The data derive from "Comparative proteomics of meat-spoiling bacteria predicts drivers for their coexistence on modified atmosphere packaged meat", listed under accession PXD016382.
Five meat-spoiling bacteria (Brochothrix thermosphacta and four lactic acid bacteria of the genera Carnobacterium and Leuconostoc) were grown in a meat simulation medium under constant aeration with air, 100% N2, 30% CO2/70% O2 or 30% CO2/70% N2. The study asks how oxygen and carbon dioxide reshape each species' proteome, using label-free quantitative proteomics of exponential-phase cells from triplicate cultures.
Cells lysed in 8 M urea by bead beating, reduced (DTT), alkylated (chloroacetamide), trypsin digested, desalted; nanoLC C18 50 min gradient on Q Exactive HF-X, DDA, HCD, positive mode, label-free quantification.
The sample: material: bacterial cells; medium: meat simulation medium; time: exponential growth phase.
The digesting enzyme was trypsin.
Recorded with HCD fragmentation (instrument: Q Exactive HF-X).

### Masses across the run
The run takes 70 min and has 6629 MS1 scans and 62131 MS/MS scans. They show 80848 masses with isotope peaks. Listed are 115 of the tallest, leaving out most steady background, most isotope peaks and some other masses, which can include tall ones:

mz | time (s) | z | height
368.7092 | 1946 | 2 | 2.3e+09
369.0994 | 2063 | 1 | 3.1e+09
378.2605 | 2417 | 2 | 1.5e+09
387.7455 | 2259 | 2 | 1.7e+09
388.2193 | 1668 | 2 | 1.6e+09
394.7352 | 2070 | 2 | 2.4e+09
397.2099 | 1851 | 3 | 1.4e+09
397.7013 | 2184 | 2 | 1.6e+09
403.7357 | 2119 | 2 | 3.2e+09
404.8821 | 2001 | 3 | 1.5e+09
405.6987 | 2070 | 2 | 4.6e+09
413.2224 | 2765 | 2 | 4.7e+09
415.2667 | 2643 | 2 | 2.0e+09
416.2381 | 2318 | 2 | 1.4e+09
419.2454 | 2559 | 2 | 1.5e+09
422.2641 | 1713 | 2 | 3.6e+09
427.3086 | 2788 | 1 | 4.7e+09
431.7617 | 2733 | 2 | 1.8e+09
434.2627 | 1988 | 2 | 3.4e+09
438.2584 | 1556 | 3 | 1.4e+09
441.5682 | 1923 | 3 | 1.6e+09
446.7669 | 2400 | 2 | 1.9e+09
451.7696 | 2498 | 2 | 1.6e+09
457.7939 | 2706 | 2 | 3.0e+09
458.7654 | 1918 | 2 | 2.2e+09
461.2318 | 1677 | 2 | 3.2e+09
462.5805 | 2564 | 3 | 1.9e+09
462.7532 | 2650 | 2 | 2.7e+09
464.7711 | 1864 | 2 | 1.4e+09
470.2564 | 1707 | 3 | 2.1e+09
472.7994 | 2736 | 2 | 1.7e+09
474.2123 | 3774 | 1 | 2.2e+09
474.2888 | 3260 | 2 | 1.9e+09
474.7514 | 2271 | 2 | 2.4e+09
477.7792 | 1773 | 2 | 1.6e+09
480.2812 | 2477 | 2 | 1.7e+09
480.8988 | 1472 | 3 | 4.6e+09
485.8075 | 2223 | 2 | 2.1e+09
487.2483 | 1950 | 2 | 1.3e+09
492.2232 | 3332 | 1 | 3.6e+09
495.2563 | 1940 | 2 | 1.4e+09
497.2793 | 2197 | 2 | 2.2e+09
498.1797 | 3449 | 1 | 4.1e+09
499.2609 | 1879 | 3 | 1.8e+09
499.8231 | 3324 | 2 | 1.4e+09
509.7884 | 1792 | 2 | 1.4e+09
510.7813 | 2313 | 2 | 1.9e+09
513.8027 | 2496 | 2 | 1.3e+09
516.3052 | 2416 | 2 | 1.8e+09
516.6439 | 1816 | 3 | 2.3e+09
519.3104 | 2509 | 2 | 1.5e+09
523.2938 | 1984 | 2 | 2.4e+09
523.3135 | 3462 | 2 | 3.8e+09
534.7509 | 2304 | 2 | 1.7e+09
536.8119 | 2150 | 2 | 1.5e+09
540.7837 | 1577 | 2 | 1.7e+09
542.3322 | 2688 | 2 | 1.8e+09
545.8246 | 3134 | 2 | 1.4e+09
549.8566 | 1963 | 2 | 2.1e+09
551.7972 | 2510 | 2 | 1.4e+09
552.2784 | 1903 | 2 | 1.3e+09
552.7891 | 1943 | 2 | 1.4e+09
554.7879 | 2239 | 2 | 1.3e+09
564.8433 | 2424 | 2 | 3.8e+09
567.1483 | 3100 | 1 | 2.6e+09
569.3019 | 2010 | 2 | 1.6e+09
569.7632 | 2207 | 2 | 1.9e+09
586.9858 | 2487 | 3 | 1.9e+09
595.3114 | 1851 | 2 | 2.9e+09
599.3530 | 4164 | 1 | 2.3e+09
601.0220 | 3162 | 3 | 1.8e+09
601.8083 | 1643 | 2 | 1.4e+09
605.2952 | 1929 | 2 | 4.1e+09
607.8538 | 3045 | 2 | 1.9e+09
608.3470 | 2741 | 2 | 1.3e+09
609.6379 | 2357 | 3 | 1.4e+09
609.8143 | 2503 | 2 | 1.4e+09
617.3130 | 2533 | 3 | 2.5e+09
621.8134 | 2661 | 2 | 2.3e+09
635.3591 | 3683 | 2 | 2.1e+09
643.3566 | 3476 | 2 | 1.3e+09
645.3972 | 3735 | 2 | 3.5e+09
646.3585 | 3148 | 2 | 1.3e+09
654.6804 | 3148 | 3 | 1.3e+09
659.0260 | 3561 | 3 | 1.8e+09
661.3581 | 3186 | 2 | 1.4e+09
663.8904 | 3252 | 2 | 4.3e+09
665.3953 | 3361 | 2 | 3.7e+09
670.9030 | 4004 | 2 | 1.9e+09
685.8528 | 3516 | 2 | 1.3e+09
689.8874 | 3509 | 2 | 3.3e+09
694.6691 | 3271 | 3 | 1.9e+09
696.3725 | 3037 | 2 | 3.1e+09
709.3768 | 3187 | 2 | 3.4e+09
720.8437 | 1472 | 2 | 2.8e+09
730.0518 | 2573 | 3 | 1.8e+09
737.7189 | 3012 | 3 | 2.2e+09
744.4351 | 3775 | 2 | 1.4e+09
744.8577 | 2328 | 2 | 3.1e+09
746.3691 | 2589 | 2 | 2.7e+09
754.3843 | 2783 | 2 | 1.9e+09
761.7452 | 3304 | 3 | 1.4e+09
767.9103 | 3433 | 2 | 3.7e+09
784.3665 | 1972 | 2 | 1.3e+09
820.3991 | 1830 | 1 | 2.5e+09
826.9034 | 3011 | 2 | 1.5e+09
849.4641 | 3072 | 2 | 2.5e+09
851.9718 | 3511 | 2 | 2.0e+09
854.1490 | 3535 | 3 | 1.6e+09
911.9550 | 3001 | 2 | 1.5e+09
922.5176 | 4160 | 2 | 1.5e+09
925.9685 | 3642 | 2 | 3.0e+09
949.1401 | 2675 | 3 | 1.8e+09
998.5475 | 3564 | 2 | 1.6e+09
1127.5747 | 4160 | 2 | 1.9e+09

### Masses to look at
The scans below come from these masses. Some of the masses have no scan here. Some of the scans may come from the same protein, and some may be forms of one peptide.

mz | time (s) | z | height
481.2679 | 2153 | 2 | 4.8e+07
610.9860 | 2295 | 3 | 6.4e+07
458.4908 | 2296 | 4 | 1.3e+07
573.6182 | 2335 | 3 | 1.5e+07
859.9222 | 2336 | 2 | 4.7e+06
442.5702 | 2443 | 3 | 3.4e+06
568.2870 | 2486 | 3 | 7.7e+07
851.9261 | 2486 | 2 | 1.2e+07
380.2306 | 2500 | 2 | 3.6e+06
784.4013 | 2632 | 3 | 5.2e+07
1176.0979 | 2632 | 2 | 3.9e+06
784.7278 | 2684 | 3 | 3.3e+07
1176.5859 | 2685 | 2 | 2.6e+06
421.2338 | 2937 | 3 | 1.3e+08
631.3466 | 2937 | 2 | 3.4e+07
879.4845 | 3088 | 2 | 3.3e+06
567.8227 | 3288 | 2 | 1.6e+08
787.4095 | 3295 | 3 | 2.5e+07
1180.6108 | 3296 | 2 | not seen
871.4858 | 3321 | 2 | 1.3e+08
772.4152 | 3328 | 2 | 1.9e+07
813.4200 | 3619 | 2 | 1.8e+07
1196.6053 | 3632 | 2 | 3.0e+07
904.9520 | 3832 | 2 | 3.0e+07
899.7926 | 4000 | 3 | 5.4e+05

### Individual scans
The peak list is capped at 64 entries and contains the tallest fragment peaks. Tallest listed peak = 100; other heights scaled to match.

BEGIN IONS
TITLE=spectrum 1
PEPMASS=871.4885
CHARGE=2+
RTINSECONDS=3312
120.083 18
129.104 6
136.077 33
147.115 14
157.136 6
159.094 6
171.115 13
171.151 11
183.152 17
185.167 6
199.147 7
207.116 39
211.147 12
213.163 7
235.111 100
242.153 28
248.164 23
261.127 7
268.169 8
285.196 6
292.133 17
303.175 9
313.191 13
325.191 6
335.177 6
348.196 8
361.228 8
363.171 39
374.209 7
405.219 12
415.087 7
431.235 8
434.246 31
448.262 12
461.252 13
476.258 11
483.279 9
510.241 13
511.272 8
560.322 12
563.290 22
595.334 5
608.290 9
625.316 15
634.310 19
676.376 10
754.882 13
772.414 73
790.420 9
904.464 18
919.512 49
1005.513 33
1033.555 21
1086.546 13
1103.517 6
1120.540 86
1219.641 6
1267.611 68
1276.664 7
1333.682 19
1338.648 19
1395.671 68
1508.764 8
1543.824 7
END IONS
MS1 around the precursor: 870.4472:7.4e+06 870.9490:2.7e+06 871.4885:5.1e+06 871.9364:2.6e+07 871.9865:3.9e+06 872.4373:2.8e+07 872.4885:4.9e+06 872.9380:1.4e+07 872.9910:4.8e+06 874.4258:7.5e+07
Rank 1: VVPLGGWNPYVVSAQR
Posterior probability: 99%
Alternatives: none found
Protein: Glutamyl aminopeptidase (pepA, A0AAW9KAD4)
Identified fragments:
- 136.077: immonium Y
- 159.094: immonium W
- 171.151: a2+
- 199.147: b2+
- 268.169: internal-PLG
- 325.191: internal-PLGG
- 461.252: y4+
- 511.272: internal-PLGGW
- 560.322: y5+
- 625.316: internal-PLGGWN
- 772.414: y14++
- 919.512: y8+
- 1033.555: y9+
- 1219.641: y10+
- 1276.664: y11+
- 1333.682: y12+
- 1543.824: y14+
Looks chimeric with: YAIGAFNTNNLEWTK (2+), giving y1+ 147.115, b2+ 235.111, y2+ 248.164, b3+ 348.196, b4+ 405.219, y3+ 434.246, b5+ 476.258, y4+ 563.290, y5+ 676.376, y6+ 790.420, y7+ 904.464, y8+ 1005.513

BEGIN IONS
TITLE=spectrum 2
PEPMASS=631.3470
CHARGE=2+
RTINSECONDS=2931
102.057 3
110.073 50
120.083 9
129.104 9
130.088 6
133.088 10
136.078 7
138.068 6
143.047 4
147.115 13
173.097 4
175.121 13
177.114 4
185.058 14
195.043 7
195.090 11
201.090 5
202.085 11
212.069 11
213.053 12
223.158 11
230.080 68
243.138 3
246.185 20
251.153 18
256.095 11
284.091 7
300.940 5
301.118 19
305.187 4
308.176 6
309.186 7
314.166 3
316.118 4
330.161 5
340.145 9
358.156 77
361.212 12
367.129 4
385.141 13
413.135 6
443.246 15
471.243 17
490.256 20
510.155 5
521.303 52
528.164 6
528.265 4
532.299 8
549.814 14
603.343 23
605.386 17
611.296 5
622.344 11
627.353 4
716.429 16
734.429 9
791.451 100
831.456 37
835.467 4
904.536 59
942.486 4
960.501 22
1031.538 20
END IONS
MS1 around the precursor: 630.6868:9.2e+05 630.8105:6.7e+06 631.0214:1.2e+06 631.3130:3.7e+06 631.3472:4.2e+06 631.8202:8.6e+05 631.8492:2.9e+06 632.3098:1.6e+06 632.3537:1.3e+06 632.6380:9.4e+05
Rank 1: YGHLGEGFLLR
Posterior probability: 99%
Alternatives: none found
Protein: Glutamyl aminopeptidase (pepA, A0AAW9KAD4)
Identified fragments:
- 102.057: immonium E
- 110.073: immonium H
- 120.083: immonium F
- 136.078: immonium Y
- 175.121: y1+
- 195.090: internal-GH
- 223.158: internal-HL-CO
- 251.153: internal-HL
- 308.176: internal-GHL
- 330.161: a3+
- 340.145: b3-H2O+
- 358.156: b3+
- 443.246: a4+
- 471.243: b4+
- 521.303: y9++
- 528.265: b5+
- 549.814: y10++
- 605.386: y5+
- 622.344: prec-H2O++
- 734.429: y6+
- 791.451: y7+
- 904.536: y8+

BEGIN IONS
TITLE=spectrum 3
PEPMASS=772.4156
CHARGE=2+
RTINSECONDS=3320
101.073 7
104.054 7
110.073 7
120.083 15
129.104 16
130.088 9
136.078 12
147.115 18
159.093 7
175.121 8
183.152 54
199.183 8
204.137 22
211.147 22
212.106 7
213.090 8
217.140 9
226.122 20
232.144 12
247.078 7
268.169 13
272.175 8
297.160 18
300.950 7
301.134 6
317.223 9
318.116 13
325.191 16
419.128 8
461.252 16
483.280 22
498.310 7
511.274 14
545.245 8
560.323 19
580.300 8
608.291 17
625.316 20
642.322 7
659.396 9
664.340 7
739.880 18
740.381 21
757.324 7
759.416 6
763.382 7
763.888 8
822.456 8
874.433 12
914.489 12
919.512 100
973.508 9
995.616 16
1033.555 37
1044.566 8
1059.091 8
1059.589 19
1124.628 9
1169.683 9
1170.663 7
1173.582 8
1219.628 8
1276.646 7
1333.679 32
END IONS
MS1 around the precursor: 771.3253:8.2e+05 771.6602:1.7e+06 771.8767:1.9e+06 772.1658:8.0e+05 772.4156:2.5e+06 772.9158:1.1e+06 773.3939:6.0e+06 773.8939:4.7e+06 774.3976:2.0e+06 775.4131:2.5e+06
Relative to scan 1, the neutral mass is about 198.15 Da lighter. The peaks in common include scan 1's y4+, y5+, y8+, y9+, y10+, y11+ and y12+.
Rank 1: PLGGWNPYVVSAQR
Posterior probability: 99%
Alternatives: none found
Protein: Glutamyl aminopeptidase (pepA, A0AAW9KAD4)
Identified fragments:
- 101.073: immonium Q
- 136.078: immonium Y
- 159.093: immonium W
- 175.121: y1+
- 183.152: a2+
- 211.147: b2+
- 212.106: internal-NP
- 268.169: b3+
- 301.134: internal-WN
- 325.191: b4+
- 461.252: y4+
- 483.280: a5+
- 511.274: b5+
- 560.323: y5+
- 608.291: b6-NH3+
- 625.316: b6+
- 659.396: y6+
- 822.456: y7+
- 919.512: y8+
- 1033.555: y9+
- 1219.628: y10+
- 1276.646: y11+
- 1333.679: y12+

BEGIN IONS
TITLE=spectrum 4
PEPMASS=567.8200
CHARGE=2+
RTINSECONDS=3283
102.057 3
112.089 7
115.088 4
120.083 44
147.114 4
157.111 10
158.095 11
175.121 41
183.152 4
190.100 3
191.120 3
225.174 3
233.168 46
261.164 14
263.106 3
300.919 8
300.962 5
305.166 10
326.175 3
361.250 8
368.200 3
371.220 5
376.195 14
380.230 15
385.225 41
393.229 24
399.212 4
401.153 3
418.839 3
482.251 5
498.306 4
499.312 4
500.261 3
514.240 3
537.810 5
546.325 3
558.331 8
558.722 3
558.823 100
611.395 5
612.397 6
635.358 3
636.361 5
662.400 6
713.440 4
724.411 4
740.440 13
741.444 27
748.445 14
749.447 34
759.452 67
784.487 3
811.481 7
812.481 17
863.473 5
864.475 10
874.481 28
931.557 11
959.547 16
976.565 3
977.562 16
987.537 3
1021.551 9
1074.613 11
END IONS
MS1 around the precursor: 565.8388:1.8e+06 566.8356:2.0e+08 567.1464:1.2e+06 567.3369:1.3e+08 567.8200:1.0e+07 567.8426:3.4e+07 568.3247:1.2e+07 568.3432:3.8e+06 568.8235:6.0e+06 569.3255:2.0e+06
Rank 1: IFDPGMITLK
Posterior probability: 90%
Alternatives: none found
Protein: Glutamyl aminopeptidase (pepA, A0AAW9KAD4)
Identified fragments:
- 120.083: immonium F
- 147.114: y1+
- 233.168: a2+
- 261.164: b2+
- 361.250: y3+
- 376.195: b3+
- 380.230: y7++
- 399.212: internal-PGMI
- 401.153: internal-DPGM
- 500.261: internal-PGMIT
- 662.400: y6+
- 741.444: y7-H2O+
- 759.452: y7+
- 874.481: y8+
- 1021.551: y9+
Looks chimeric with: RLDILEAFR (2+), giving y1+ 175.121, b3+ 385.225, y3+ 393.229, b4+ 498.306, b5+ 611.395, y5+ 635.358, b6+ 740.440, y6+ 748.445, b7+ 811.481, y7+ 863.473, y8+ 976.565

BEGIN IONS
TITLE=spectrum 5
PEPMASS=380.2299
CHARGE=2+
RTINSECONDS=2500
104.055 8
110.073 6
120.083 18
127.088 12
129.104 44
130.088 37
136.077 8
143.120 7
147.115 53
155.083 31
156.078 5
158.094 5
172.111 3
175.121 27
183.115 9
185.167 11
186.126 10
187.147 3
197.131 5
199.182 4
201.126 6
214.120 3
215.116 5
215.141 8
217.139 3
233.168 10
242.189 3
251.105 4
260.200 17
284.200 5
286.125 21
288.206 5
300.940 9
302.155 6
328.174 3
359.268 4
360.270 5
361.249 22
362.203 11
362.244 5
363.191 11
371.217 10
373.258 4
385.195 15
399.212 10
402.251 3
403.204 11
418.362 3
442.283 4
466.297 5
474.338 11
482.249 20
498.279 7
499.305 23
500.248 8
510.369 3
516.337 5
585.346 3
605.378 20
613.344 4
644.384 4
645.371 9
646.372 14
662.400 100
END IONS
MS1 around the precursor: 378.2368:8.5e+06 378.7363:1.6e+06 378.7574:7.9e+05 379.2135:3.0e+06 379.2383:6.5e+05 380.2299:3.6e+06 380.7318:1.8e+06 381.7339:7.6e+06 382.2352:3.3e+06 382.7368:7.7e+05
Compared with scan 4, this peptide measures about 375.18 Da lighter. Recurring here: that scan's y1+, y3+ and y6+.
Rank 1: PGMITLK
Posterior probability: 99%
Alternatives: none found
Protein: Glutamyl aminopeptidase (pepA, A0AAW9KAD4)
Identified fragments:
- 104.055: immonium M
- 127.088: a2+
- 129.104: y1-H2O+
- 130.088: y1-NH3+
- 147.115: y1+
- 155.083: b2+
- 187.147: internal-IT-CO
- 197.131: internal-IT-H2O
- 215.141: internal-IT
- 242.189: y2-H2O+
- 260.200: y2+
- 286.125: b3+
- 302.155: internal-GMI
- 361.249: y3+
- 371.217: a4+
- 399.212: b4+
- 403.204: internal-GMIT
- 474.338: y4+
- 482.249: b5-H2O+
- 605.378: y5+
- 613.344: b6+
- 644.384: y6-H2O+
- 645.371: y6-NH3+
- 662.400: y6+

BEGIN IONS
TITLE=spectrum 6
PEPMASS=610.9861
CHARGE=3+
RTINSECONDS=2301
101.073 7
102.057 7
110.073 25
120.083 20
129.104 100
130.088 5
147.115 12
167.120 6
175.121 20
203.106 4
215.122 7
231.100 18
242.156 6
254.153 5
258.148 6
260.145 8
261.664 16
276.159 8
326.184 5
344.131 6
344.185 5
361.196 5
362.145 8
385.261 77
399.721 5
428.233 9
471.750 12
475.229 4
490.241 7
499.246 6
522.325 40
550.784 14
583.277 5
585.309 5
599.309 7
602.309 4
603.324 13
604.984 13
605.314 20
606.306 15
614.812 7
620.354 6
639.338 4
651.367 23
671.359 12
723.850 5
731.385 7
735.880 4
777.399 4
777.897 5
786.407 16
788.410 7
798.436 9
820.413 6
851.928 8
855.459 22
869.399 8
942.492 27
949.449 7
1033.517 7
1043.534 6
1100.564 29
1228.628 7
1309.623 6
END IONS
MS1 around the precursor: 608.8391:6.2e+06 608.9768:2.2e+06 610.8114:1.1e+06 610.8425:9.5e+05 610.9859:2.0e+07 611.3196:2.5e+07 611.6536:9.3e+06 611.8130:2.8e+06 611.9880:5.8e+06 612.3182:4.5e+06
Rank 1: KMTELQGTSGFEHPIR
Posterior probability: 99%
Alternatives: none found
Protein: Glutamyl aminopeptidase (pepA, A0AAW9KAD4)
Identified fragments:
- 101.073: immonium Q
- 102.057: immonium E
- 110.073: immonium H
- 120.083: immonium F
- 175.121: y1+
- 203.106: internal-TE-CO
- 231.100: internal-TE
- 260.145: b2+
- 261.664: y4++
- 326.184: y5++
- 344.131: internal-MTE-H2O
- 344.185: internal-TEL
- 361.196: b3+
- 362.145: internal-MTE
- 385.261: y3+
- 399.721: y6++
- 428.233: y7++
- 471.750: y8++
- 475.229: internal-MTEL
- 490.241: b4+
- 522.325: y4+
- 550.784: y10++
- 585.309: b5-H2O+
- 603.324: b5+
- 604.984: prec-H2O+++
- 605.314: prec-NH3+++
- 606.306: y11-NH3++
- 614.812: y11++
- 651.367: y5+
- 671.359: y12++
- 723.850: b13++
- 731.385: b6+
- 735.880: y13++
- 777.399: y14-H2O++
- 777.897: y14-NH3++
- 786.407: y14++
- 788.410: b7+
- 798.436: y6+
- 820.413: b15-NH3++
- 851.928: y15++
- 855.459: y7+
- 942.492: y8+
- 1033.517: b10+
- 1043.534: y9+
- 1100.564: y10+
- 1228.628: y11+
- 1309.623: b12+

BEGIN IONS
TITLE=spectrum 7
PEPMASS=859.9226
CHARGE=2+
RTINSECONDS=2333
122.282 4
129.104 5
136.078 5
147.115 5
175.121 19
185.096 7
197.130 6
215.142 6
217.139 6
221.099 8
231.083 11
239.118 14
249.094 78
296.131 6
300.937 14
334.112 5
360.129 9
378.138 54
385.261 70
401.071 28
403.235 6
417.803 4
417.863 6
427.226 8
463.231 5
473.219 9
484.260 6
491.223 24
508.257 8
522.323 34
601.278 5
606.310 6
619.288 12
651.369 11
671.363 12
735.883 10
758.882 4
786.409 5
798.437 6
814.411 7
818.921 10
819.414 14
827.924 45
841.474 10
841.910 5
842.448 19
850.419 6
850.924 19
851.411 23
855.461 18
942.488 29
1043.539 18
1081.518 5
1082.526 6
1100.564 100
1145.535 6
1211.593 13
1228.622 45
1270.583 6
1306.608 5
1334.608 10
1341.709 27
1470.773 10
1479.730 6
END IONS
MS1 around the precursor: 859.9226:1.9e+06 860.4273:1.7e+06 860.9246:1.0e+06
Against scan 6, the neutral mass is about 112.11 Da lighter. Shared peaks include scan 6's y7+, y8+, y9+, y10+, y11+, y12++, y13++ and y14++. Moved by the same mass: scan 6's b3+ to 249.094 (b2+ here), b4+ to 378.138 (b3+ here), b5+ to 491.223 (b4+ here), b6+ to 619.288 (b5+ here).
Rank 1: M(+15.99)TELQGTSGFEHPIR
Posterior probability: 99%
Alternatives: none found
Protein: Glutamyl aminopeptidase (pepA, A0AAW9KAD4)
Identified fragments:
- 175.121: y1+
- 185.096: b2-CH4SO+
- 221.099: a2+
- 231.083: b2-H2O+
- 249.094: b2+
- 360.129: b3-H2O+
- 378.138: b3+
- 385.261: y3+
- 427.226: b4-CH4SO+
- 463.231: y8-NH3++
- 491.223: b4+
- 522.323: y4+
- 601.278: b5-H2O+
- 619.288: b5+
- 651.369: y5+
- 671.363: y12++
- 735.883: y13++
- 786.409: y14++
- 798.437: y6+
- 827.924: prec-CH4SO++
- 850.924: prec-H2O++
- 851.411: prec-NH3++
- 855.461: y7+
- 942.488: y8+
- 1043.539: y9+
- 1100.564: y10+
- 1211.593: y11-NH3+
- 1228.622: y11+
- 1270.583: b12-CH4SO+
- 1341.709: y12+

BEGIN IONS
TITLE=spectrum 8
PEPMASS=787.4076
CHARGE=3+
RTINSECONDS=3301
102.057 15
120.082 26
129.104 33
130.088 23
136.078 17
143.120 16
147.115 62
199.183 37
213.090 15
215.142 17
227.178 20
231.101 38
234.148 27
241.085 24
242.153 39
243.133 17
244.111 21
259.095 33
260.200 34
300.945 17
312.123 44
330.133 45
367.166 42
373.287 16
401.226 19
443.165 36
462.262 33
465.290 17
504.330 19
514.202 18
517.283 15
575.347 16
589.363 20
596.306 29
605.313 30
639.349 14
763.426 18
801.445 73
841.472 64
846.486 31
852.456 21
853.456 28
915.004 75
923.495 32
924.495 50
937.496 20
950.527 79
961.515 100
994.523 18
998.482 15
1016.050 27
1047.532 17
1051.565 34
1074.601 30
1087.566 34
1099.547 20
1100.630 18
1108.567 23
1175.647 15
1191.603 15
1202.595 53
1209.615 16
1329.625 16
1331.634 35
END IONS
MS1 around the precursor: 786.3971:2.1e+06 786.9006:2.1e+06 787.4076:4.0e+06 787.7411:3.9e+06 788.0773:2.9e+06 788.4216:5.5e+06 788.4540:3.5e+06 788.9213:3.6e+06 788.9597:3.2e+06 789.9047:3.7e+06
Rank 1: EEAMAFGVRPGDSIVPDVETIK
Posterior probability: 99%
Alternatives: none found
Protein: Glutamyl aminopeptidase (pepA, A0AAW9KAD4)
Identified fragments:
- 102.057: a1+
- 120.082: immonium F
- 129.104: y1-H2O+
- 130.088: y1-NH3+
- 147.115: y1+
- 213.090: internal-PD
- 215.142: internal-TI
- 231.101: a2+
- 241.085: b2-H2O+
- 259.095: b2+
- 260.200: y2+
- 312.123: b3-H2O+
- 330.133: b3+
- 401.226: y7++
- 443.165: b4-H2O+
- 514.202: b5-H2O+
- 589.363: y5+
- 763.426: y14++
- 801.445: y7+
- 841.472: y16++
- 915.004: y17++
- 950.527: y18++
- 1016.050: y19++
- 1051.565: y20++
- 1100.630: y10+
Looks chimeric with: AGLEDYANYIDLSK (2+), giving y2+ 234.148, b3+ 242.153, y4+ 462.262, y5+ 575.347, y7+ 852.456, y8+ 923.495

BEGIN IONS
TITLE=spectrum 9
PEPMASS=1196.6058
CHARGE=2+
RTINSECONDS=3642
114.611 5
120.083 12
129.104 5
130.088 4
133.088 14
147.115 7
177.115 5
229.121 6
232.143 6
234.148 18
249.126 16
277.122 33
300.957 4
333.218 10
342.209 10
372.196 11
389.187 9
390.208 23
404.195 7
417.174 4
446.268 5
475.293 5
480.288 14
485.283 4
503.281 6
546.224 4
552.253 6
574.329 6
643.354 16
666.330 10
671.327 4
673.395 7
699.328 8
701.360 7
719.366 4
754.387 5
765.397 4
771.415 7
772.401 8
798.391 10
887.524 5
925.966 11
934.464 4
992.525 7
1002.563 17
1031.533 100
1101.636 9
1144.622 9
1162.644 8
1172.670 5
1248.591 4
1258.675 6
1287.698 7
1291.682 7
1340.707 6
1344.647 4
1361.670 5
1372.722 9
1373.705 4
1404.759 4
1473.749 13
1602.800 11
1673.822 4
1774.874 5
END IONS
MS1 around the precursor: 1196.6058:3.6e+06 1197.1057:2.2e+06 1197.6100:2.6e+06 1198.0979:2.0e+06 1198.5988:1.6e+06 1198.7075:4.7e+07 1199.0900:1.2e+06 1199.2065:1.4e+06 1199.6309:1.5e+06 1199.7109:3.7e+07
Rank 1: EFLLDTAETNNIPYQYFVSK
Posterior probability: 99%
Alternatives: none found
Protein: Glutamyl aminopeptidase (pepA, A0AAW9KAD4)
Identified fragments:
- 120.083: immonium F
- 129.104: y1-H2O+
- 130.088: y1-NH3+
- 147.115: y1+
- 229.121: internal-LD
- 234.148: y2+
- 249.126: a2+
- 277.122: b2+
- 333.218: y3+
- 342.209: internal-LLD
- 372.196: b3-H2O+
- 389.187: internal-PYQ
- 390.208: b3+
- 480.288: y4+
- 485.283: b4-H2O+
- 552.253: internal-PYQY
- 643.354: y5+
- 701.360: b6-H2O+
- 719.366: b6+
- 754.387: y6-NH3+
- 771.415: y6+
- 772.401: b7-H2O+
- 798.391: internal-PYQYFV
- 1031.533: y8+
- 1144.622: y9+
- 1248.591: b11+
- 1258.675: y10+
- 1344.647: b12-NH3+
- 1361.670: b12+
- 1473.749: y12+
- 1602.800: y13+
- 1673.822: y14+
- 1774.874: y15+

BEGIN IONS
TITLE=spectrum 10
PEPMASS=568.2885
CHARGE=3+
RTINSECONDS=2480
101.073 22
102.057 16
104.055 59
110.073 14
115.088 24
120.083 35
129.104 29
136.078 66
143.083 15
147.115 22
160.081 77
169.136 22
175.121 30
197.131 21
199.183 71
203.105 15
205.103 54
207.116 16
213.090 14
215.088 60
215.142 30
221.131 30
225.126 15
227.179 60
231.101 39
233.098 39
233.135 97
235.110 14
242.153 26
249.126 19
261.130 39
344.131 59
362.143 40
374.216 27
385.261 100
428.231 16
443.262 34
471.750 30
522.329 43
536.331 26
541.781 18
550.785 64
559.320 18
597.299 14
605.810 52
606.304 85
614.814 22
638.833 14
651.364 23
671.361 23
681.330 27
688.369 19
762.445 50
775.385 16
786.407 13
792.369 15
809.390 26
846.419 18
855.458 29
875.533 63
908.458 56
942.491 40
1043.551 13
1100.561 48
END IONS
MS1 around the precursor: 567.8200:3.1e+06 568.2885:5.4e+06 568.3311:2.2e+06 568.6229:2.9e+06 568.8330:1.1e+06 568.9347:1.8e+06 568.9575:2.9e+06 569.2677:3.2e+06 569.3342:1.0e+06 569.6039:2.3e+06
Compared with scan 7, this peptide measures about 15.99 Da lighter. Recurring here: scan 7's y1+, y3+, y5+, y7+, y8+, y10+, y12++ and y14++. Shifted by that mass: that scan's b3+ to 362.143.
Rank 1: MTELQGTSGFEHPIR
Posterior probability: 99%
Alternatives: none found
Protein: Glutamyl aminopeptidase (pepA, A0AAW9KAD4)
Identified fragments:
- 101.073: immonium Q
- 102.057: immonium E
- 104.055: immonium M
- 110.073: immonium H
- 120.083: immonium F
- 175.121: y1+
- 203.105: internal-TE-CO
- 205.103: a2+
- 213.090: internal-TE-H2O
- 215.088: b2-H2O+
- 231.101: internal-TE
- 233.098: b2+
- 242.153: internal-LQ
- 344.131: b3-H2O+
- 362.143: b3+
- 385.261: y3+
- 428.231: y7++
- 471.750: y8++
- 541.781: y10-H2O++
- 550.785: y10++
- 605.810: y11-H2O++
- 606.304: y11-NH3++
- 614.814: y11++
- 651.364: y5+
- 671.361: y12++
- 786.407: y14++
- 855.458: y7+
- 942.491: y8+
- 1100.561: y10+

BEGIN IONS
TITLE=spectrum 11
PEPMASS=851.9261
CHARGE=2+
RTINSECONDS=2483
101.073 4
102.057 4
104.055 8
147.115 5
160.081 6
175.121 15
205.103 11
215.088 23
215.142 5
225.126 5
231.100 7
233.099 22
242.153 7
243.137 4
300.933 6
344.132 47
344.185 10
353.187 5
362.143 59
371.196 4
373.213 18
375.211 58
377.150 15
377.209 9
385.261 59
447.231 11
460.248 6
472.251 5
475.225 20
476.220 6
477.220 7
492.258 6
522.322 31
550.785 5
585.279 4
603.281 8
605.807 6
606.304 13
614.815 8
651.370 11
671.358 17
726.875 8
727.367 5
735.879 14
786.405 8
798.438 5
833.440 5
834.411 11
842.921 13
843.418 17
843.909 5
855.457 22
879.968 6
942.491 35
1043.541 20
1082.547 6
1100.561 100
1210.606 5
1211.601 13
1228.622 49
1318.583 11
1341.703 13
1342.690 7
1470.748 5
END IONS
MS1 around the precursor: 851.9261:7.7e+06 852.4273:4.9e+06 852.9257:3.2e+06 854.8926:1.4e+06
The same neutral mass as scan 10, at another charge and at about the same time. The peaks in common include that scan's y5+, y7+, y8+, y10+, y10++, y11++, y12++ and y14++.
Rank 1: MTELQGTSGFEHPIR
Posterior probability: 99%
Alternatives: none found
Protein: Glutamyl aminopeptidase (pepA, A0AAW9KAD4)
Identified fragments:
- 101.073: immonium Q
- 102.057: immonium E
- 104.055: immonium M
- 175.121: y1+
- 205.103: a2+
- 215.088: b2-H2O+
- 215.142: internal-EL-CO
- 225.126: internal-EL-H2O
- 231.100: internal-TE
- 233.099: b2+
- 242.153: internal-LQ
- 243.137: internal-EL
- 344.132: b3-H2O+
- 344.185: internal-TEL
- 353.187: internal-ELQ-H2O
- 362.143: b3+
- 371.196: internal-ELQ
- 385.261: y3+
- 447.231: a4+
- 475.225: b4+
- 522.322: y4+
- 550.785: y10++
- 585.279: b5-H2O+
- 605.807: y11-H2O++
- 606.304: y11-NH3++
- 614.815: y11++
- 651.370: y5+
- 671.358: y12++
- 726.875: y13-H2O++
- 727.367: y13-NH3++
- 735.879: y13++
- 786.405: y14++
- 798.438: y6+
- 842.921: prec-H2O++
- 843.418: prec-NH3++
- 855.457: y7+
- 942.491: y8+
- 1043.541: y9+
- 1082.547: y10-H2O+
- 1100.561: y10+
- 1210.606: y11-H2O+
- 1211.601: y11-NH3+
- 1228.622: y11+
- 1318.583: b12+
- 1341.703: y12+
- 1470.748: y13+

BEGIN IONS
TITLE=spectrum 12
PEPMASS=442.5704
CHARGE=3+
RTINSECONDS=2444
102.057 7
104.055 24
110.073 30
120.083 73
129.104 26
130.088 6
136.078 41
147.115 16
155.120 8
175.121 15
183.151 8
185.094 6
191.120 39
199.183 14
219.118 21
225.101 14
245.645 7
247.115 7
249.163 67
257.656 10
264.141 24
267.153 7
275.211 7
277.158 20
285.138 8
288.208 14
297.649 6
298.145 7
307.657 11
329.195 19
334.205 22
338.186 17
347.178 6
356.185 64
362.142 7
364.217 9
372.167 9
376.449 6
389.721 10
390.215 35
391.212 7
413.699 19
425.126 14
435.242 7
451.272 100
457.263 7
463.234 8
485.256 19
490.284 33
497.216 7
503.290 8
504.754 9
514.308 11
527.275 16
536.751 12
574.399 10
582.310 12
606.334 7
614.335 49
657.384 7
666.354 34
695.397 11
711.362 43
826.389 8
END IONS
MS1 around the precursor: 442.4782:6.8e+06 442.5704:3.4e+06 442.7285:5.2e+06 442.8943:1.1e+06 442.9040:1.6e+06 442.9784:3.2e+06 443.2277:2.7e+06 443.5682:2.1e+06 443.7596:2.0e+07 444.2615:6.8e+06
Rank 1: MNEETFSLVKK
Posterior probability: 90%
Alternatives: none found
Protein: Glutamyl aminopeptidase (pepA, A0AAW9KAD4)
Identified fragments:
- 104.055: immonium M
- 120.083: immonium F
- 129.104: y1-H2O+
- 130.088: y1-NH3+
- 147.115: y1+
- 275.211: y2+
- 574.399: y5+

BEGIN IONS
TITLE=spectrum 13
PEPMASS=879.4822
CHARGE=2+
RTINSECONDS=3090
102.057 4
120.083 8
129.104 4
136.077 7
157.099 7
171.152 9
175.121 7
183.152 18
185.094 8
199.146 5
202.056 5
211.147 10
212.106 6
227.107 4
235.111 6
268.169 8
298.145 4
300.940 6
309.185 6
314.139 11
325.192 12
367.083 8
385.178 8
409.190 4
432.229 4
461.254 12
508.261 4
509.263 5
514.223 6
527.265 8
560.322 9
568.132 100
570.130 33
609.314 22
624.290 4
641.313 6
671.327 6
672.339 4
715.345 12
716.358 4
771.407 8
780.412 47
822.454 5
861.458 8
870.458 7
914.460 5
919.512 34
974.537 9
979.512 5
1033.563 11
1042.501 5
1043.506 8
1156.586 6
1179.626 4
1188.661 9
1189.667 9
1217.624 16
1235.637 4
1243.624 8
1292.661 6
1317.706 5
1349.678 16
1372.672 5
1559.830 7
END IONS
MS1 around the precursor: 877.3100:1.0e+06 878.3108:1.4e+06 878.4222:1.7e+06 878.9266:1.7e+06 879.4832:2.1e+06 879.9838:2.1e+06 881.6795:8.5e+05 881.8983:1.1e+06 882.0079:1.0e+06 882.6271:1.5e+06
Against scan 1, the neutral mass is about 15.99 Da heavier. Shared peaks include scan 1's b2+, y4+, y5+, y8+ and y9+. Moved by the same mass, divided by the ion's charge: that scan's y10+ to 1235.637, y11+ to 1292.661, y12+ to 1349.678, y14+ to 1559.830, y14++ to 780.412.
Rank 1: VVPLGGW(+15.99)NPYVVSAQR
Posterior probability: 75%
Alternatives: none found
Protein: Glutamyl aminopeptidase (pepA, A0AAW9KAD4), if the peptide is right
Identified fragments:
- 136.077: immonium Y
- 171.152: a2+
- 175.121: y1+
- 199.146: b2+
- 268.169: internal-PLG
- 325.192: internal-PLGG
- 461.254: y4+
- 527.265: internal-PLGGW(+15.99)
- 560.322: y5+
- 609.314: y10-H2O++
- 641.313: internal-PLGGW(+15.99)N
- 771.407: y14-H2O++
- 780.412: y14++
- 822.454: y7+
- 919.512: y8+
- 1033.563: y9+
- 1217.624: y10-H2O+
- 1235.637: y10+
- 1292.661: y11+
- 1349.678: y12+
- 1559.830: y14+

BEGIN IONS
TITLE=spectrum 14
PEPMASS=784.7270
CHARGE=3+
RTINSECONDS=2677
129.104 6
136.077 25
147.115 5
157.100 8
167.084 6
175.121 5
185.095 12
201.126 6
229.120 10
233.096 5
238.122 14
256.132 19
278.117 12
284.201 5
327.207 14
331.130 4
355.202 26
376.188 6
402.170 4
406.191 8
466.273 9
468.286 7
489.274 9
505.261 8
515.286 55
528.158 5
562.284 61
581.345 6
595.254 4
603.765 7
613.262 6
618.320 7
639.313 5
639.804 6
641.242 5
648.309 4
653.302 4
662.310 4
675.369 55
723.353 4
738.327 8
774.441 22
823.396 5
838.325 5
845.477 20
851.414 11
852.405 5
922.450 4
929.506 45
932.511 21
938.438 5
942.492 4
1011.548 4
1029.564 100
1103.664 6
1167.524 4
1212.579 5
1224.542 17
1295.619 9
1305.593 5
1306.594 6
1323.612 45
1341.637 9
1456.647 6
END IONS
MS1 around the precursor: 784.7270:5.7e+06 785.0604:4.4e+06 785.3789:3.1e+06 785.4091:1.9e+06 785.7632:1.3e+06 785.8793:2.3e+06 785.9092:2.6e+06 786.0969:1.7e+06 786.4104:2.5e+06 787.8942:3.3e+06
Rank 1: GGTDAGAAHISNN(+0.98)GVPSAVIGVC(+57.02)AR
Posterior probability: 85%
Alternatives: GGTDAGAAHISN(+0.98)NGVPSAVIGVC(+57.02)AR (10%)
Same sequence; the site is what is uncertain.
Protein: Glutamyl aminopeptidase (pepA, A0AAW9KAD4)
Identified fragments (top candidate):
- 129.104: internal-GV-CO
- 157.100: internal-GV
- 167.084: internal-PS-H2O
- 175.121: y1+
- 185.095: internal-PS
- 201.126: internal-IS
- 238.122: internal-PSA-H2O
- 256.132: internal-PSA
- 284.201: internal-AVI
- 331.130: b4+
- 355.202: internal-VPSA
- 402.170: b5+
- 406.191: y3+
- 468.286: internal-PSAVI
- 505.261: y4+
- 515.286: y10++
- 562.284: y5+
- 603.765: b14-H2O++
- 653.302: b15-H2O++
- 662.310: b15++
- 675.369: y6+
- 738.327: b9+
- 774.441: y7+
- 845.477: y8+
- 851.414: b10+
- 932.511: y9+
- 938.438: b11+
- 1011.548: y10-H2O+
- 1029.564: y10+
- 1167.524: b13+
- 1224.542: b14+
- 1295.619: a15+
- 1305.593: b15-H2O+
- 1306.594: b15-NH3+
- 1323.612: b15+

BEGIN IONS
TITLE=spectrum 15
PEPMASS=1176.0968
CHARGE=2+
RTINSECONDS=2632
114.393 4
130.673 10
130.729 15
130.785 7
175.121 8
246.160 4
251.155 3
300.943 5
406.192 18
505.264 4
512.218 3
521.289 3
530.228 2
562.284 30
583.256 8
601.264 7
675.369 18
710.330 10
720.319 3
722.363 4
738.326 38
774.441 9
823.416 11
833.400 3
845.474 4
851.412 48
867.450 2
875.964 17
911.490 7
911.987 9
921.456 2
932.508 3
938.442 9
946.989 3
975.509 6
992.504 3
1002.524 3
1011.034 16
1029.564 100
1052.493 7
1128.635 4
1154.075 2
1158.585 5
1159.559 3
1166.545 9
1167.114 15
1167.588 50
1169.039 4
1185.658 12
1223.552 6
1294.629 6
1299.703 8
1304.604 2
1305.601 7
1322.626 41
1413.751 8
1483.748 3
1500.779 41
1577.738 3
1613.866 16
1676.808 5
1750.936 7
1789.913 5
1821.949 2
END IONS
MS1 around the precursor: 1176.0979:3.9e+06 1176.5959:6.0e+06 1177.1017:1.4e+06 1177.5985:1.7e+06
Against scan 14, the neutral mass is about 0.98 Da lighter. The peaks in common include that scan's y3+, y4+, y5+, y6+, y7+, y8+, y9+ and y10+. Shifted by that mass: scan 14's b13+ to 1166.545, b14+ to 1223.552, b15+ to 1322.626.
Rank 1: GGTDAGAAHISNNGVPSAVIGVC(+57.02)AR
Posterior probability: 99%
Alternatives: none found
Protein: Glutamyl aminopeptidase (pepA, A0AAW9KAD4)
Identified fragments:
- 175.121: y1+
- 246.160: y2+
- 251.155: internal-HI
- 406.192: y3+
- 505.264: y4+
- 512.218: b7-H2O+
- 530.228: b7+
- 562.284: y5+
- 583.256: b8-H2O+
- 601.264: b8+
- 675.369: y6+
- 710.330: a9+
- 720.319: b9-H2O+
- 738.326: b9+
- 774.441: y7+
- 823.416: a10+
- 833.400: b10-H2O+
- 845.474: y8+
- 851.412: b10+
- 867.450: y17-NH3++
- 875.964: y17++
- 911.490: y18++
- 911.987: y18++ 13C
- 932.508: y9+
- 938.442: b11+
- 946.989: y19++
- 975.509: y20++
- 1002.524: y21-NH3++
- 1011.034: y21++
- 1029.564: y10+
- 1052.493: b12+
- 1128.635: y11+
- 1166.545: b13+
- 1167.588: prec-NH3++
- 1185.658: y12+
- 1223.552: b14+
- 1294.629: a15+
- 1299.703: y13+
- 1304.604: b15-H2O+
- 1305.601: b15-NH3+
- 1322.626: b15+
- 1413.751: y14+
- 1483.748: y15-NH3+
- 1500.779: y15+
- 1577.738: b18+
- 1613.866: y16+
- 1676.808: b19+
- 1750.936: y17+
- 1789.913: b20+
- 1821.949: y18+

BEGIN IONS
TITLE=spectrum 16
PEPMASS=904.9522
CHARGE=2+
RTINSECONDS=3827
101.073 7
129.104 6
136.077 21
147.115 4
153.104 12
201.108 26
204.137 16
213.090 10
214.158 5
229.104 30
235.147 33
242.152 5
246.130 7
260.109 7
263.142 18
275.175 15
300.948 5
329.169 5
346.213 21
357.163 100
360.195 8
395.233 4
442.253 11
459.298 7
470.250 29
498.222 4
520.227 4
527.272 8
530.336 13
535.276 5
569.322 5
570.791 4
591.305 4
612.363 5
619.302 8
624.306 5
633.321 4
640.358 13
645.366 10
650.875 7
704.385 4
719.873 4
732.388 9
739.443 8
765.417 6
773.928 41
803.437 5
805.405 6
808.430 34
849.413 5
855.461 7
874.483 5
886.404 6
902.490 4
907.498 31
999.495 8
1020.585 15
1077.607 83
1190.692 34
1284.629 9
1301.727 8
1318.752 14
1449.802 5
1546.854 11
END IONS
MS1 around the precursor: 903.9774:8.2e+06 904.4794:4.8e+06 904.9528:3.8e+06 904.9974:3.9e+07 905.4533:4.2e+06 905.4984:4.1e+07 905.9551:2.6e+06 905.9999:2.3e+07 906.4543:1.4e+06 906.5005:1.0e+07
Rank 1: AGAPDIGDILFDAGFDSK
Posterior probability: 90%
Alternatives: none found
Protein: Glutamyl aminopeptidase (pepA, A0AAW9KAD4)
Identified fragments:
- 101.073: a2+
- 129.104: y1-H2O+
- 147.115: y1+
- 624.306: y6+
- 805.405: y15++
- 886.404: y8+
- 999.495: y9+
- 1284.629: y12+
Looks chimeric with: VYPMQIGLVYDALAAGK (2+), giving y2+ 204.137, b2+ 263.142, y3+ 275.175, y4+ 346.213, b3+ 360.195, y5+ 459.298, y6+ 530.336, b5+ 619.302, y7+ 645.366, b6+ 732.388, y8+ 808.430, b8+ 902.490, y9+ 907.498, y10+ 1020.585, y11+ 1077.607, y12+ 1190.692, y13+ 1318.752, y14+ 1449.802, y15+ 1546.854

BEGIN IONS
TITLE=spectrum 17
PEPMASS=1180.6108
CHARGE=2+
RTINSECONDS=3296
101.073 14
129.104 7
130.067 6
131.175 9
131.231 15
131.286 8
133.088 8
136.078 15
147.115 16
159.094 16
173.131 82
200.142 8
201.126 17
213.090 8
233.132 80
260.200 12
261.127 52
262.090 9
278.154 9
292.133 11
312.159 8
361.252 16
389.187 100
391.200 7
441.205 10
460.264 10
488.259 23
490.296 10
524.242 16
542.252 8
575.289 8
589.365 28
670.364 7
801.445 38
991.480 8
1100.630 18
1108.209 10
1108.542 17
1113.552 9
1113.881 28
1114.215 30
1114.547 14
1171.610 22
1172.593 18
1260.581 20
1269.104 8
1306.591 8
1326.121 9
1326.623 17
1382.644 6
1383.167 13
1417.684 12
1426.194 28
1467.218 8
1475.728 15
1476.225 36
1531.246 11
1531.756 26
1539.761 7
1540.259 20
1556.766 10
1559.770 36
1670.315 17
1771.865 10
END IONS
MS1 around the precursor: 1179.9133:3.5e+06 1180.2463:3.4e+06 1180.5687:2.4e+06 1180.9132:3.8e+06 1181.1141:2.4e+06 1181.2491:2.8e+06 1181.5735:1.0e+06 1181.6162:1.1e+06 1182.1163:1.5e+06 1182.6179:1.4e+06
Same neutral mass as scan 8, at another charge and at about the same time. Shared peaks include scan 8's y1+, y2+, y5+, y7+ and y10+.
Rank 1: EEAMAFGVRPGDSIVPDVETIK
Posterior probability: 90%
Alternatives: none found
Protein: Glutamyl aminopeptidase (pepA, A0AAW9KAD4)
Identified fragments:
- 129.104: y1-H2O+
- 147.115: y1+
- 260.200: y2+
- 361.252: y3+
- 490.296: y4+
- 589.365: y5+
- 801.445: y7+
- 991.480: b9+
- 1100.630: y10+
- 1171.610: prec-H2O++
- 1260.581: b12+
- 1559.770: b15+
- 1771.865: b17+

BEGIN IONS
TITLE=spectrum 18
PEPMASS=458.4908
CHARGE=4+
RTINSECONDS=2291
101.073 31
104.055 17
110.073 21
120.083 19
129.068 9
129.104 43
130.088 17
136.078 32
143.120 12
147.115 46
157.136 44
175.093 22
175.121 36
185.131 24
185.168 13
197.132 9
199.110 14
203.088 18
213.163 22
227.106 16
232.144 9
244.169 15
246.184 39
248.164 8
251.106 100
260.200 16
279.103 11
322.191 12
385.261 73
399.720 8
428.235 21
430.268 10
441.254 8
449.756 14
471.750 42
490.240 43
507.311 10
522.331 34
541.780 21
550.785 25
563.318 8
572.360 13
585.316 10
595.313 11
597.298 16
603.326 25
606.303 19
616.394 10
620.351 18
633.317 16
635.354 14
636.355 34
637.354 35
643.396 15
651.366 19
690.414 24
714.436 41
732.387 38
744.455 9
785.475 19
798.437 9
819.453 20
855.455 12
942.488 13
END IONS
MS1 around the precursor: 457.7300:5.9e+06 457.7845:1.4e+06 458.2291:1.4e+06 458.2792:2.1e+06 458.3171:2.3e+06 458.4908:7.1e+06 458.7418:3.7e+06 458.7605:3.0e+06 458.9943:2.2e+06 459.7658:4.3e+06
The same neutral mass as scan 6, at another charge and at about the same time. The peaks in common include scan 6's y5+, y6+, y6++, y7+, y7++, y8+, y8++ and y10++.
Rank 1: KMTELQGTSGFEHPIR
Posterior probability: 99%
Alternatives: none found
Protein: Glutamyl aminopeptidase (pepA, A0AAW9KAD4)
Identified fragments:
- 101.073: immonium Q
- 104.055: immonium M
- 110.073: immonium H
- 120.083: immonium F
- 175.121: y1+
- 385.261: y3+
- 399.720: y6++
- 428.235: y7++
- 471.750: y8++
- 490.240: b4+
- 541.780: y10-H2O++
- 550.785: y10++
- 585.316: b5-H2O+
- 603.326: b5+
- 606.303: y11-NH3++
- 651.366: y5+
- 798.437: y6+
- 855.455: y7+
- 942.488: y8+

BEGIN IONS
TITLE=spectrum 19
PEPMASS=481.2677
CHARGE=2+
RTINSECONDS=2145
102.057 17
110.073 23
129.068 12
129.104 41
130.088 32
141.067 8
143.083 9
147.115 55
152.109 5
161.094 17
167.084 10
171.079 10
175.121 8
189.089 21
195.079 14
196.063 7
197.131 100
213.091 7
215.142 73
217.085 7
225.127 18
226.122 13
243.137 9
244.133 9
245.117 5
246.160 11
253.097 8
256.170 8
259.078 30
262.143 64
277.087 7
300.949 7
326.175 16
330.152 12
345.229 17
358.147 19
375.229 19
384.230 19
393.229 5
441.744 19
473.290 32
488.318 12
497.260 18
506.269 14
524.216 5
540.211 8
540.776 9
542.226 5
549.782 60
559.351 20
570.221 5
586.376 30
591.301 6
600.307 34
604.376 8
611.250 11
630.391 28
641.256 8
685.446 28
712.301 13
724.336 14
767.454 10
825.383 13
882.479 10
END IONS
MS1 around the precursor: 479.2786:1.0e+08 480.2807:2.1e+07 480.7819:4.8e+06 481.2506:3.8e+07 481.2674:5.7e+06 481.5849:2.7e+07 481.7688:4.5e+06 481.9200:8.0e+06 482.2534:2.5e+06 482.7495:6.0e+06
Rank 1: EM(+15.99)VLQVAR
Posterior probability: 99%
Alternatives: none found
Protein: Glutamyl aminopeptidase (pepA, A0AAW9KAD4)
Identified fragments:
- 102.057: a1+
- 175.121: y1+
- 213.091: b2-CH4SO+
- 246.160: y2+
- 259.078: b2-H2O+
- 277.087: b2+
- 345.229: y3+
- 358.147: b3-H2O+
- 473.290: y4+
- 586.376: y5+
- 685.446: y6+
Looks chimeric with: ELTSEDHAALIDK (3+), giving y1+ 147.115, b2+ 243.137, y2+ 262.143, y3+ 375.229, y4+ 488.318, y5+ 559.351, y6+ 630.391, y7+ 767.454, y8+ 882.479

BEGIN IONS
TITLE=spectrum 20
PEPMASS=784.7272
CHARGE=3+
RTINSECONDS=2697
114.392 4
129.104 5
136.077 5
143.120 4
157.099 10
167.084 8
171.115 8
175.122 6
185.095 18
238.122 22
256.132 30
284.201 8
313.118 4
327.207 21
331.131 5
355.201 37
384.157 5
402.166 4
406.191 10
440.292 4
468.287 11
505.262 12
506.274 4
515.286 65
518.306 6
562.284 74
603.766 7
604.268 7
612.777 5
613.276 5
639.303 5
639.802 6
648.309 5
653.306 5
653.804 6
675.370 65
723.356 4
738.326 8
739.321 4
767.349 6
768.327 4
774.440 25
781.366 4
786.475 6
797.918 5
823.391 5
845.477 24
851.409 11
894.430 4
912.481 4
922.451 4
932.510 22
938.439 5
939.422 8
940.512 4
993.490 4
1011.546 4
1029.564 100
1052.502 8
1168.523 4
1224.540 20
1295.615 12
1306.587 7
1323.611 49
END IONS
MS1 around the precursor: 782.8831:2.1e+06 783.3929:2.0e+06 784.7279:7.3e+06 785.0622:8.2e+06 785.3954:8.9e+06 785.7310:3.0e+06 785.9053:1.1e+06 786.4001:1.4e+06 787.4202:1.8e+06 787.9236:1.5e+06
The same precursor as scan 14 and at about the same time. Recurring here: scan 14's y4+, y5+, y6+, y7+, y8+, y9+, y10+ and y10++.
Rank 1: GGTDAGAAHISNN(+0.98)GVPSAVIGVC(+57.02)AR
Posterior probability: 95%
Alternatives: none found
Protein: Glutamyl aminopeptidase (pepA, A0AAW9KAD4)
Identified fragments:
- 129.104: internal-GV-CO
- 143.120: internal-AV-CO
- 157.099: internal-GV
- 167.084: internal-PS-H2O
- 171.115: internal-AV
- 175.122: y1+
- 185.095: internal-PS
- 238.122: internal-PSA-H2O
- 256.132: internal-PSA
- 284.201: internal-AVI
- 313.118: b4-H2O+
- 331.131: b4+
- 355.201: internal-VPSA
- 384.157: b5-H2O+
- 402.166: b5+
- 406.191: y3+
- 468.287: internal-PSAVI
- 505.262: y4+
- 515.286: y10++
- 562.284: y5+
- 603.766: b14-H2O++
- 604.268: b14-H2O++ 13C
- 612.777: b14++
- 613.276: b14++ 13C
- 653.306: b15-H2O++
- 653.804: b15-H2O++ 13C
- 675.370: y6+
- 738.326: b9+
- 774.440: y7+
- 845.477: y8+
- 851.409: b10+
- 932.510: y9+
- 938.439: b11+
- 1011.546: y10-H2O+
- 1029.564: y10+
- 1224.540: b14+
- 1295.615: a15+
- 1306.587: b15-NH3+
- 1323.611: b15+

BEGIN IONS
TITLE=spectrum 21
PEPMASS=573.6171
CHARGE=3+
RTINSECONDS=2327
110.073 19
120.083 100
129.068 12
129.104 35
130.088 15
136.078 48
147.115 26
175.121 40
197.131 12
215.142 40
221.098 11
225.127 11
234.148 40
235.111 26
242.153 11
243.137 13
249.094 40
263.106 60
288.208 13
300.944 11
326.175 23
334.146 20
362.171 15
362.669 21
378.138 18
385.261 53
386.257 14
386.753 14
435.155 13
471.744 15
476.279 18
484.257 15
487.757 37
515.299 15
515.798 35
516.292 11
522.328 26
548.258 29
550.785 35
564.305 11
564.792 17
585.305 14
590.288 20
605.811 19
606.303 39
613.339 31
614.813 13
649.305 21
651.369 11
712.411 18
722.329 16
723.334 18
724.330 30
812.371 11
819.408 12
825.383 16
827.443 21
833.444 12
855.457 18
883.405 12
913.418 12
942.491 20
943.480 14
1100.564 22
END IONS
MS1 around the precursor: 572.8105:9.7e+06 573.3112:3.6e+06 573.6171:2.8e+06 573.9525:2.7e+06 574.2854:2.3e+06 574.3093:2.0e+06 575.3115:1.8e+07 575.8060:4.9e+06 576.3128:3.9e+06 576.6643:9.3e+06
Same neutral mass as scan 7, at another charge and at about the same time. Recurring here: that scan's b2+, b3+, y1+, y3+, y5+, y7+, y8+ and y10+.
Rank 1: M(+15.99)TELQGTSGFEHPIR
Posterior probability: 99%
Alternatives: none found
Protein: Glutamyl aminopeptidase (pepA, A0AAW9KAD4)
Identified fragments:
- 110.073: immonium H
- 120.083: immonium F
- 175.121: y1+
- 221.098: a2+
- 249.094: b2+
- 288.208: y2+
- 334.146: internal-GFE
- 378.138: b3+
- 385.261: y3+
- 471.744: y8++
- 550.785: y10++
- 605.811: y11-H2O++
- 606.303: y11-NH3++
- 614.813: y11++
- 651.369: y5+
- 855.457: y7+
- 942.491: y8+
- 1100.564: y10+
Looks chimeric with: GDFDVHLESK (2+), giving y1+ 147.115, y2+ 234.148, b4+ 435.155, y4+ 476.279, y5+ 613.339, y6+ 712.411, b8+ 913.418

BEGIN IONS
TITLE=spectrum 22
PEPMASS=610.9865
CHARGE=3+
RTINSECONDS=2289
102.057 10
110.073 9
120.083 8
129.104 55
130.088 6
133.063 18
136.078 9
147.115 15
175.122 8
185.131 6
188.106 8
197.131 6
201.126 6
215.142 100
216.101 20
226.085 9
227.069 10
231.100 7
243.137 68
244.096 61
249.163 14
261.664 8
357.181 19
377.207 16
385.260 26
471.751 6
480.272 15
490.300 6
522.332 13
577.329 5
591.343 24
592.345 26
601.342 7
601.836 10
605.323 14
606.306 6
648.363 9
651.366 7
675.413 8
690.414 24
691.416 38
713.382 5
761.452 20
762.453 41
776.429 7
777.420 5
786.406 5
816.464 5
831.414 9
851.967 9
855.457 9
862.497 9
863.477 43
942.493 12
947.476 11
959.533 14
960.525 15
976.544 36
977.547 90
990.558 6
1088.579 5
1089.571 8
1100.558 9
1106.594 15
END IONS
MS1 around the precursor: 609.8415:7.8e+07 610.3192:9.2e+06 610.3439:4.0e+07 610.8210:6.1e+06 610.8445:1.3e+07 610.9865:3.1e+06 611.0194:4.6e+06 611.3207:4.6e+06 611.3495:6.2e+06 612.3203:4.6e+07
Same precursor as scan 6 and at about the same time. Shared peaks include that scan's y3+, y4++, y5+, y7+, y8+, y8++, y10+ and y14++.
Rank 1: KMTELQGTSGFEHPIR
Posterior probability: 90%
Alternatives: none found
Protein: Glutamyl aminopeptidase (pepA, A0AAW9KAD4)
Identified fragments:
- 102.057: immonium E
- 110.073: immonium H
- 120.083: immonium F
- 175.122: y1+
- 261.664: y4++
- 385.260: y3+
- 471.751: y8++
- 606.306: y11-NH3++
- 651.366: y5+
- 713.382: b6-H2O+
- 786.406: y14++
- 855.457: y7+
- 942.493: y8+
- 1100.558: y10+
Looks chimeric with: LENTAVTLTEK (2+), giving y1+ 147.115, b2+ 243.137, b3+ 357.181, y3+ 377.207, y5+ 591.343, y6+ 690.414, y7+ 761.452, y8+ 862.497, y9+ 976.544

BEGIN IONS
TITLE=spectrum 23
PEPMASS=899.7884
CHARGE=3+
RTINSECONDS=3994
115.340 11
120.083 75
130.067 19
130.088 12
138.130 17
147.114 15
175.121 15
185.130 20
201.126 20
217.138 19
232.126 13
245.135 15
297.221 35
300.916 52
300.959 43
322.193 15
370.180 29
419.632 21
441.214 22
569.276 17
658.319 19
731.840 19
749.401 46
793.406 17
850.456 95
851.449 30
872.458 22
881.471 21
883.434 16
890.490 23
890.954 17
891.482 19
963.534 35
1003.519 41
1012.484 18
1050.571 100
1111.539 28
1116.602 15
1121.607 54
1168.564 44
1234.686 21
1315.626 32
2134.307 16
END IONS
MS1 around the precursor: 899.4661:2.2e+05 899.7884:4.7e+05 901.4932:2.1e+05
Rank 1: IMLAAHMDEVGFM(+15.99)LASITEQGLFR at M+1
Posterior probability: 99%
Alternatives: none found
Protein: Glutamyl aminopeptidase (pepA, A0AAW9KAD4)
Identified fragments:
- 120.083: immonium F
- 175.121: y1+
- 185.130: internal-LA
- 201.126: internal-SI
- 217.138: a2+
- 245.135: b2+
- 322.193: y2+
- 658.319: b12++
- 731.840: b13++
- 749.401: y6+
- 793.406: y14++
- 850.456: y7+
- 883.434: b8+
- 963.534: y8+
- 1012.484: b9+
- 1050.571: y9+
- 1111.539: b10+
- 1121.607: y10+
- 1168.564: b11+
- 1234.686: y11+
- 1315.626: b12+

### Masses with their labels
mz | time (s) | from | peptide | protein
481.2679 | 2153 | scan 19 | EM(+15.99)VLQVAR | pepA
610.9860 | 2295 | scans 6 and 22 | KMTELQGTSGFEHPIR | pepA
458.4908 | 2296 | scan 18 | KMTELQGTSGFEHPIR | pepA
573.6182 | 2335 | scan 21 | M(+15.99)TELQGTSGFEHPIR | pepA
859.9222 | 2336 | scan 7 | M(+15.99)TELQGTSGFEHPIR | pepA
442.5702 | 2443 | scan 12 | MNEETFSLVKK | pepA
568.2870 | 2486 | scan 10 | MTELQGTSGFEHPIR | pepA
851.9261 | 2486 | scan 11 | MTELQGTSGFEHPIR | pepA
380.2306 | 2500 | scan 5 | PGMITLK | pepA
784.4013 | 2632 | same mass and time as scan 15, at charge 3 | GGTDAGAAHISNNGVPSAVIGVC(+57.02)AR | pepA
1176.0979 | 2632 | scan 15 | GGTDAGAAHISNNGVPSAVIGVC(+57.02)AR | pepA
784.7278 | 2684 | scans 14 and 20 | GGTDAGAAHISNN(+0.98)GVPSAVIGVC(+57.02)AR | pepA
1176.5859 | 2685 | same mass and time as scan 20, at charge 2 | GGTDAGAAHISNN(+0.98)GVPSAVIGVC(+57.02)AR | pepA
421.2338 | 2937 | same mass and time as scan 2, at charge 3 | YGHLGEGFLLR | pepA
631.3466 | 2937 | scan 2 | YGHLGEGFLLR | pepA
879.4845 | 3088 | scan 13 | VVPLGGW(+15.99)NPYVVSAQR (uncertain) | pepA, if the peptide is right
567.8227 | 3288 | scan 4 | IFDPGMITLK | pepA
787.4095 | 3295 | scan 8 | EEAMAFGVRPGDSIVPDVETIK | pepA
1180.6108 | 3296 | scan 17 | EEAMAFGVRPGDSIVPDVETIK | pepA
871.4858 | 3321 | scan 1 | VVPLGGWNPYVVSAQR | pepA
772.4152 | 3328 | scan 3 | PLGGWNPYVVSAQR | pepA
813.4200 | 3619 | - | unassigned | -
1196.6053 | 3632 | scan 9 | EFLLDTAETNNIPYQYFVSK | pepA
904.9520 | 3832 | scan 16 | AGAPDIGDILFDAGFDSK | pepA
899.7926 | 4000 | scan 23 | IMLAAHMDEVGFM(+15.99)LASITEQGLFR at M+1 | pepA

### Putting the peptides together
- Scans 1, 2, 3, 4, 5, 6, 7, 8, 9, 10, 11, 12, 14, 15, 16, 17, 18, 19, 20, 21, 22 and 23: 14 peptides of Glutamyl aminopeptidase (pepA, A0AAW9KAD4). These scans cover residues 1-26, 62-101, 130-169, 251-271, 275-319 and 338-345 of its 359 residues. Scan 13 may belong here too.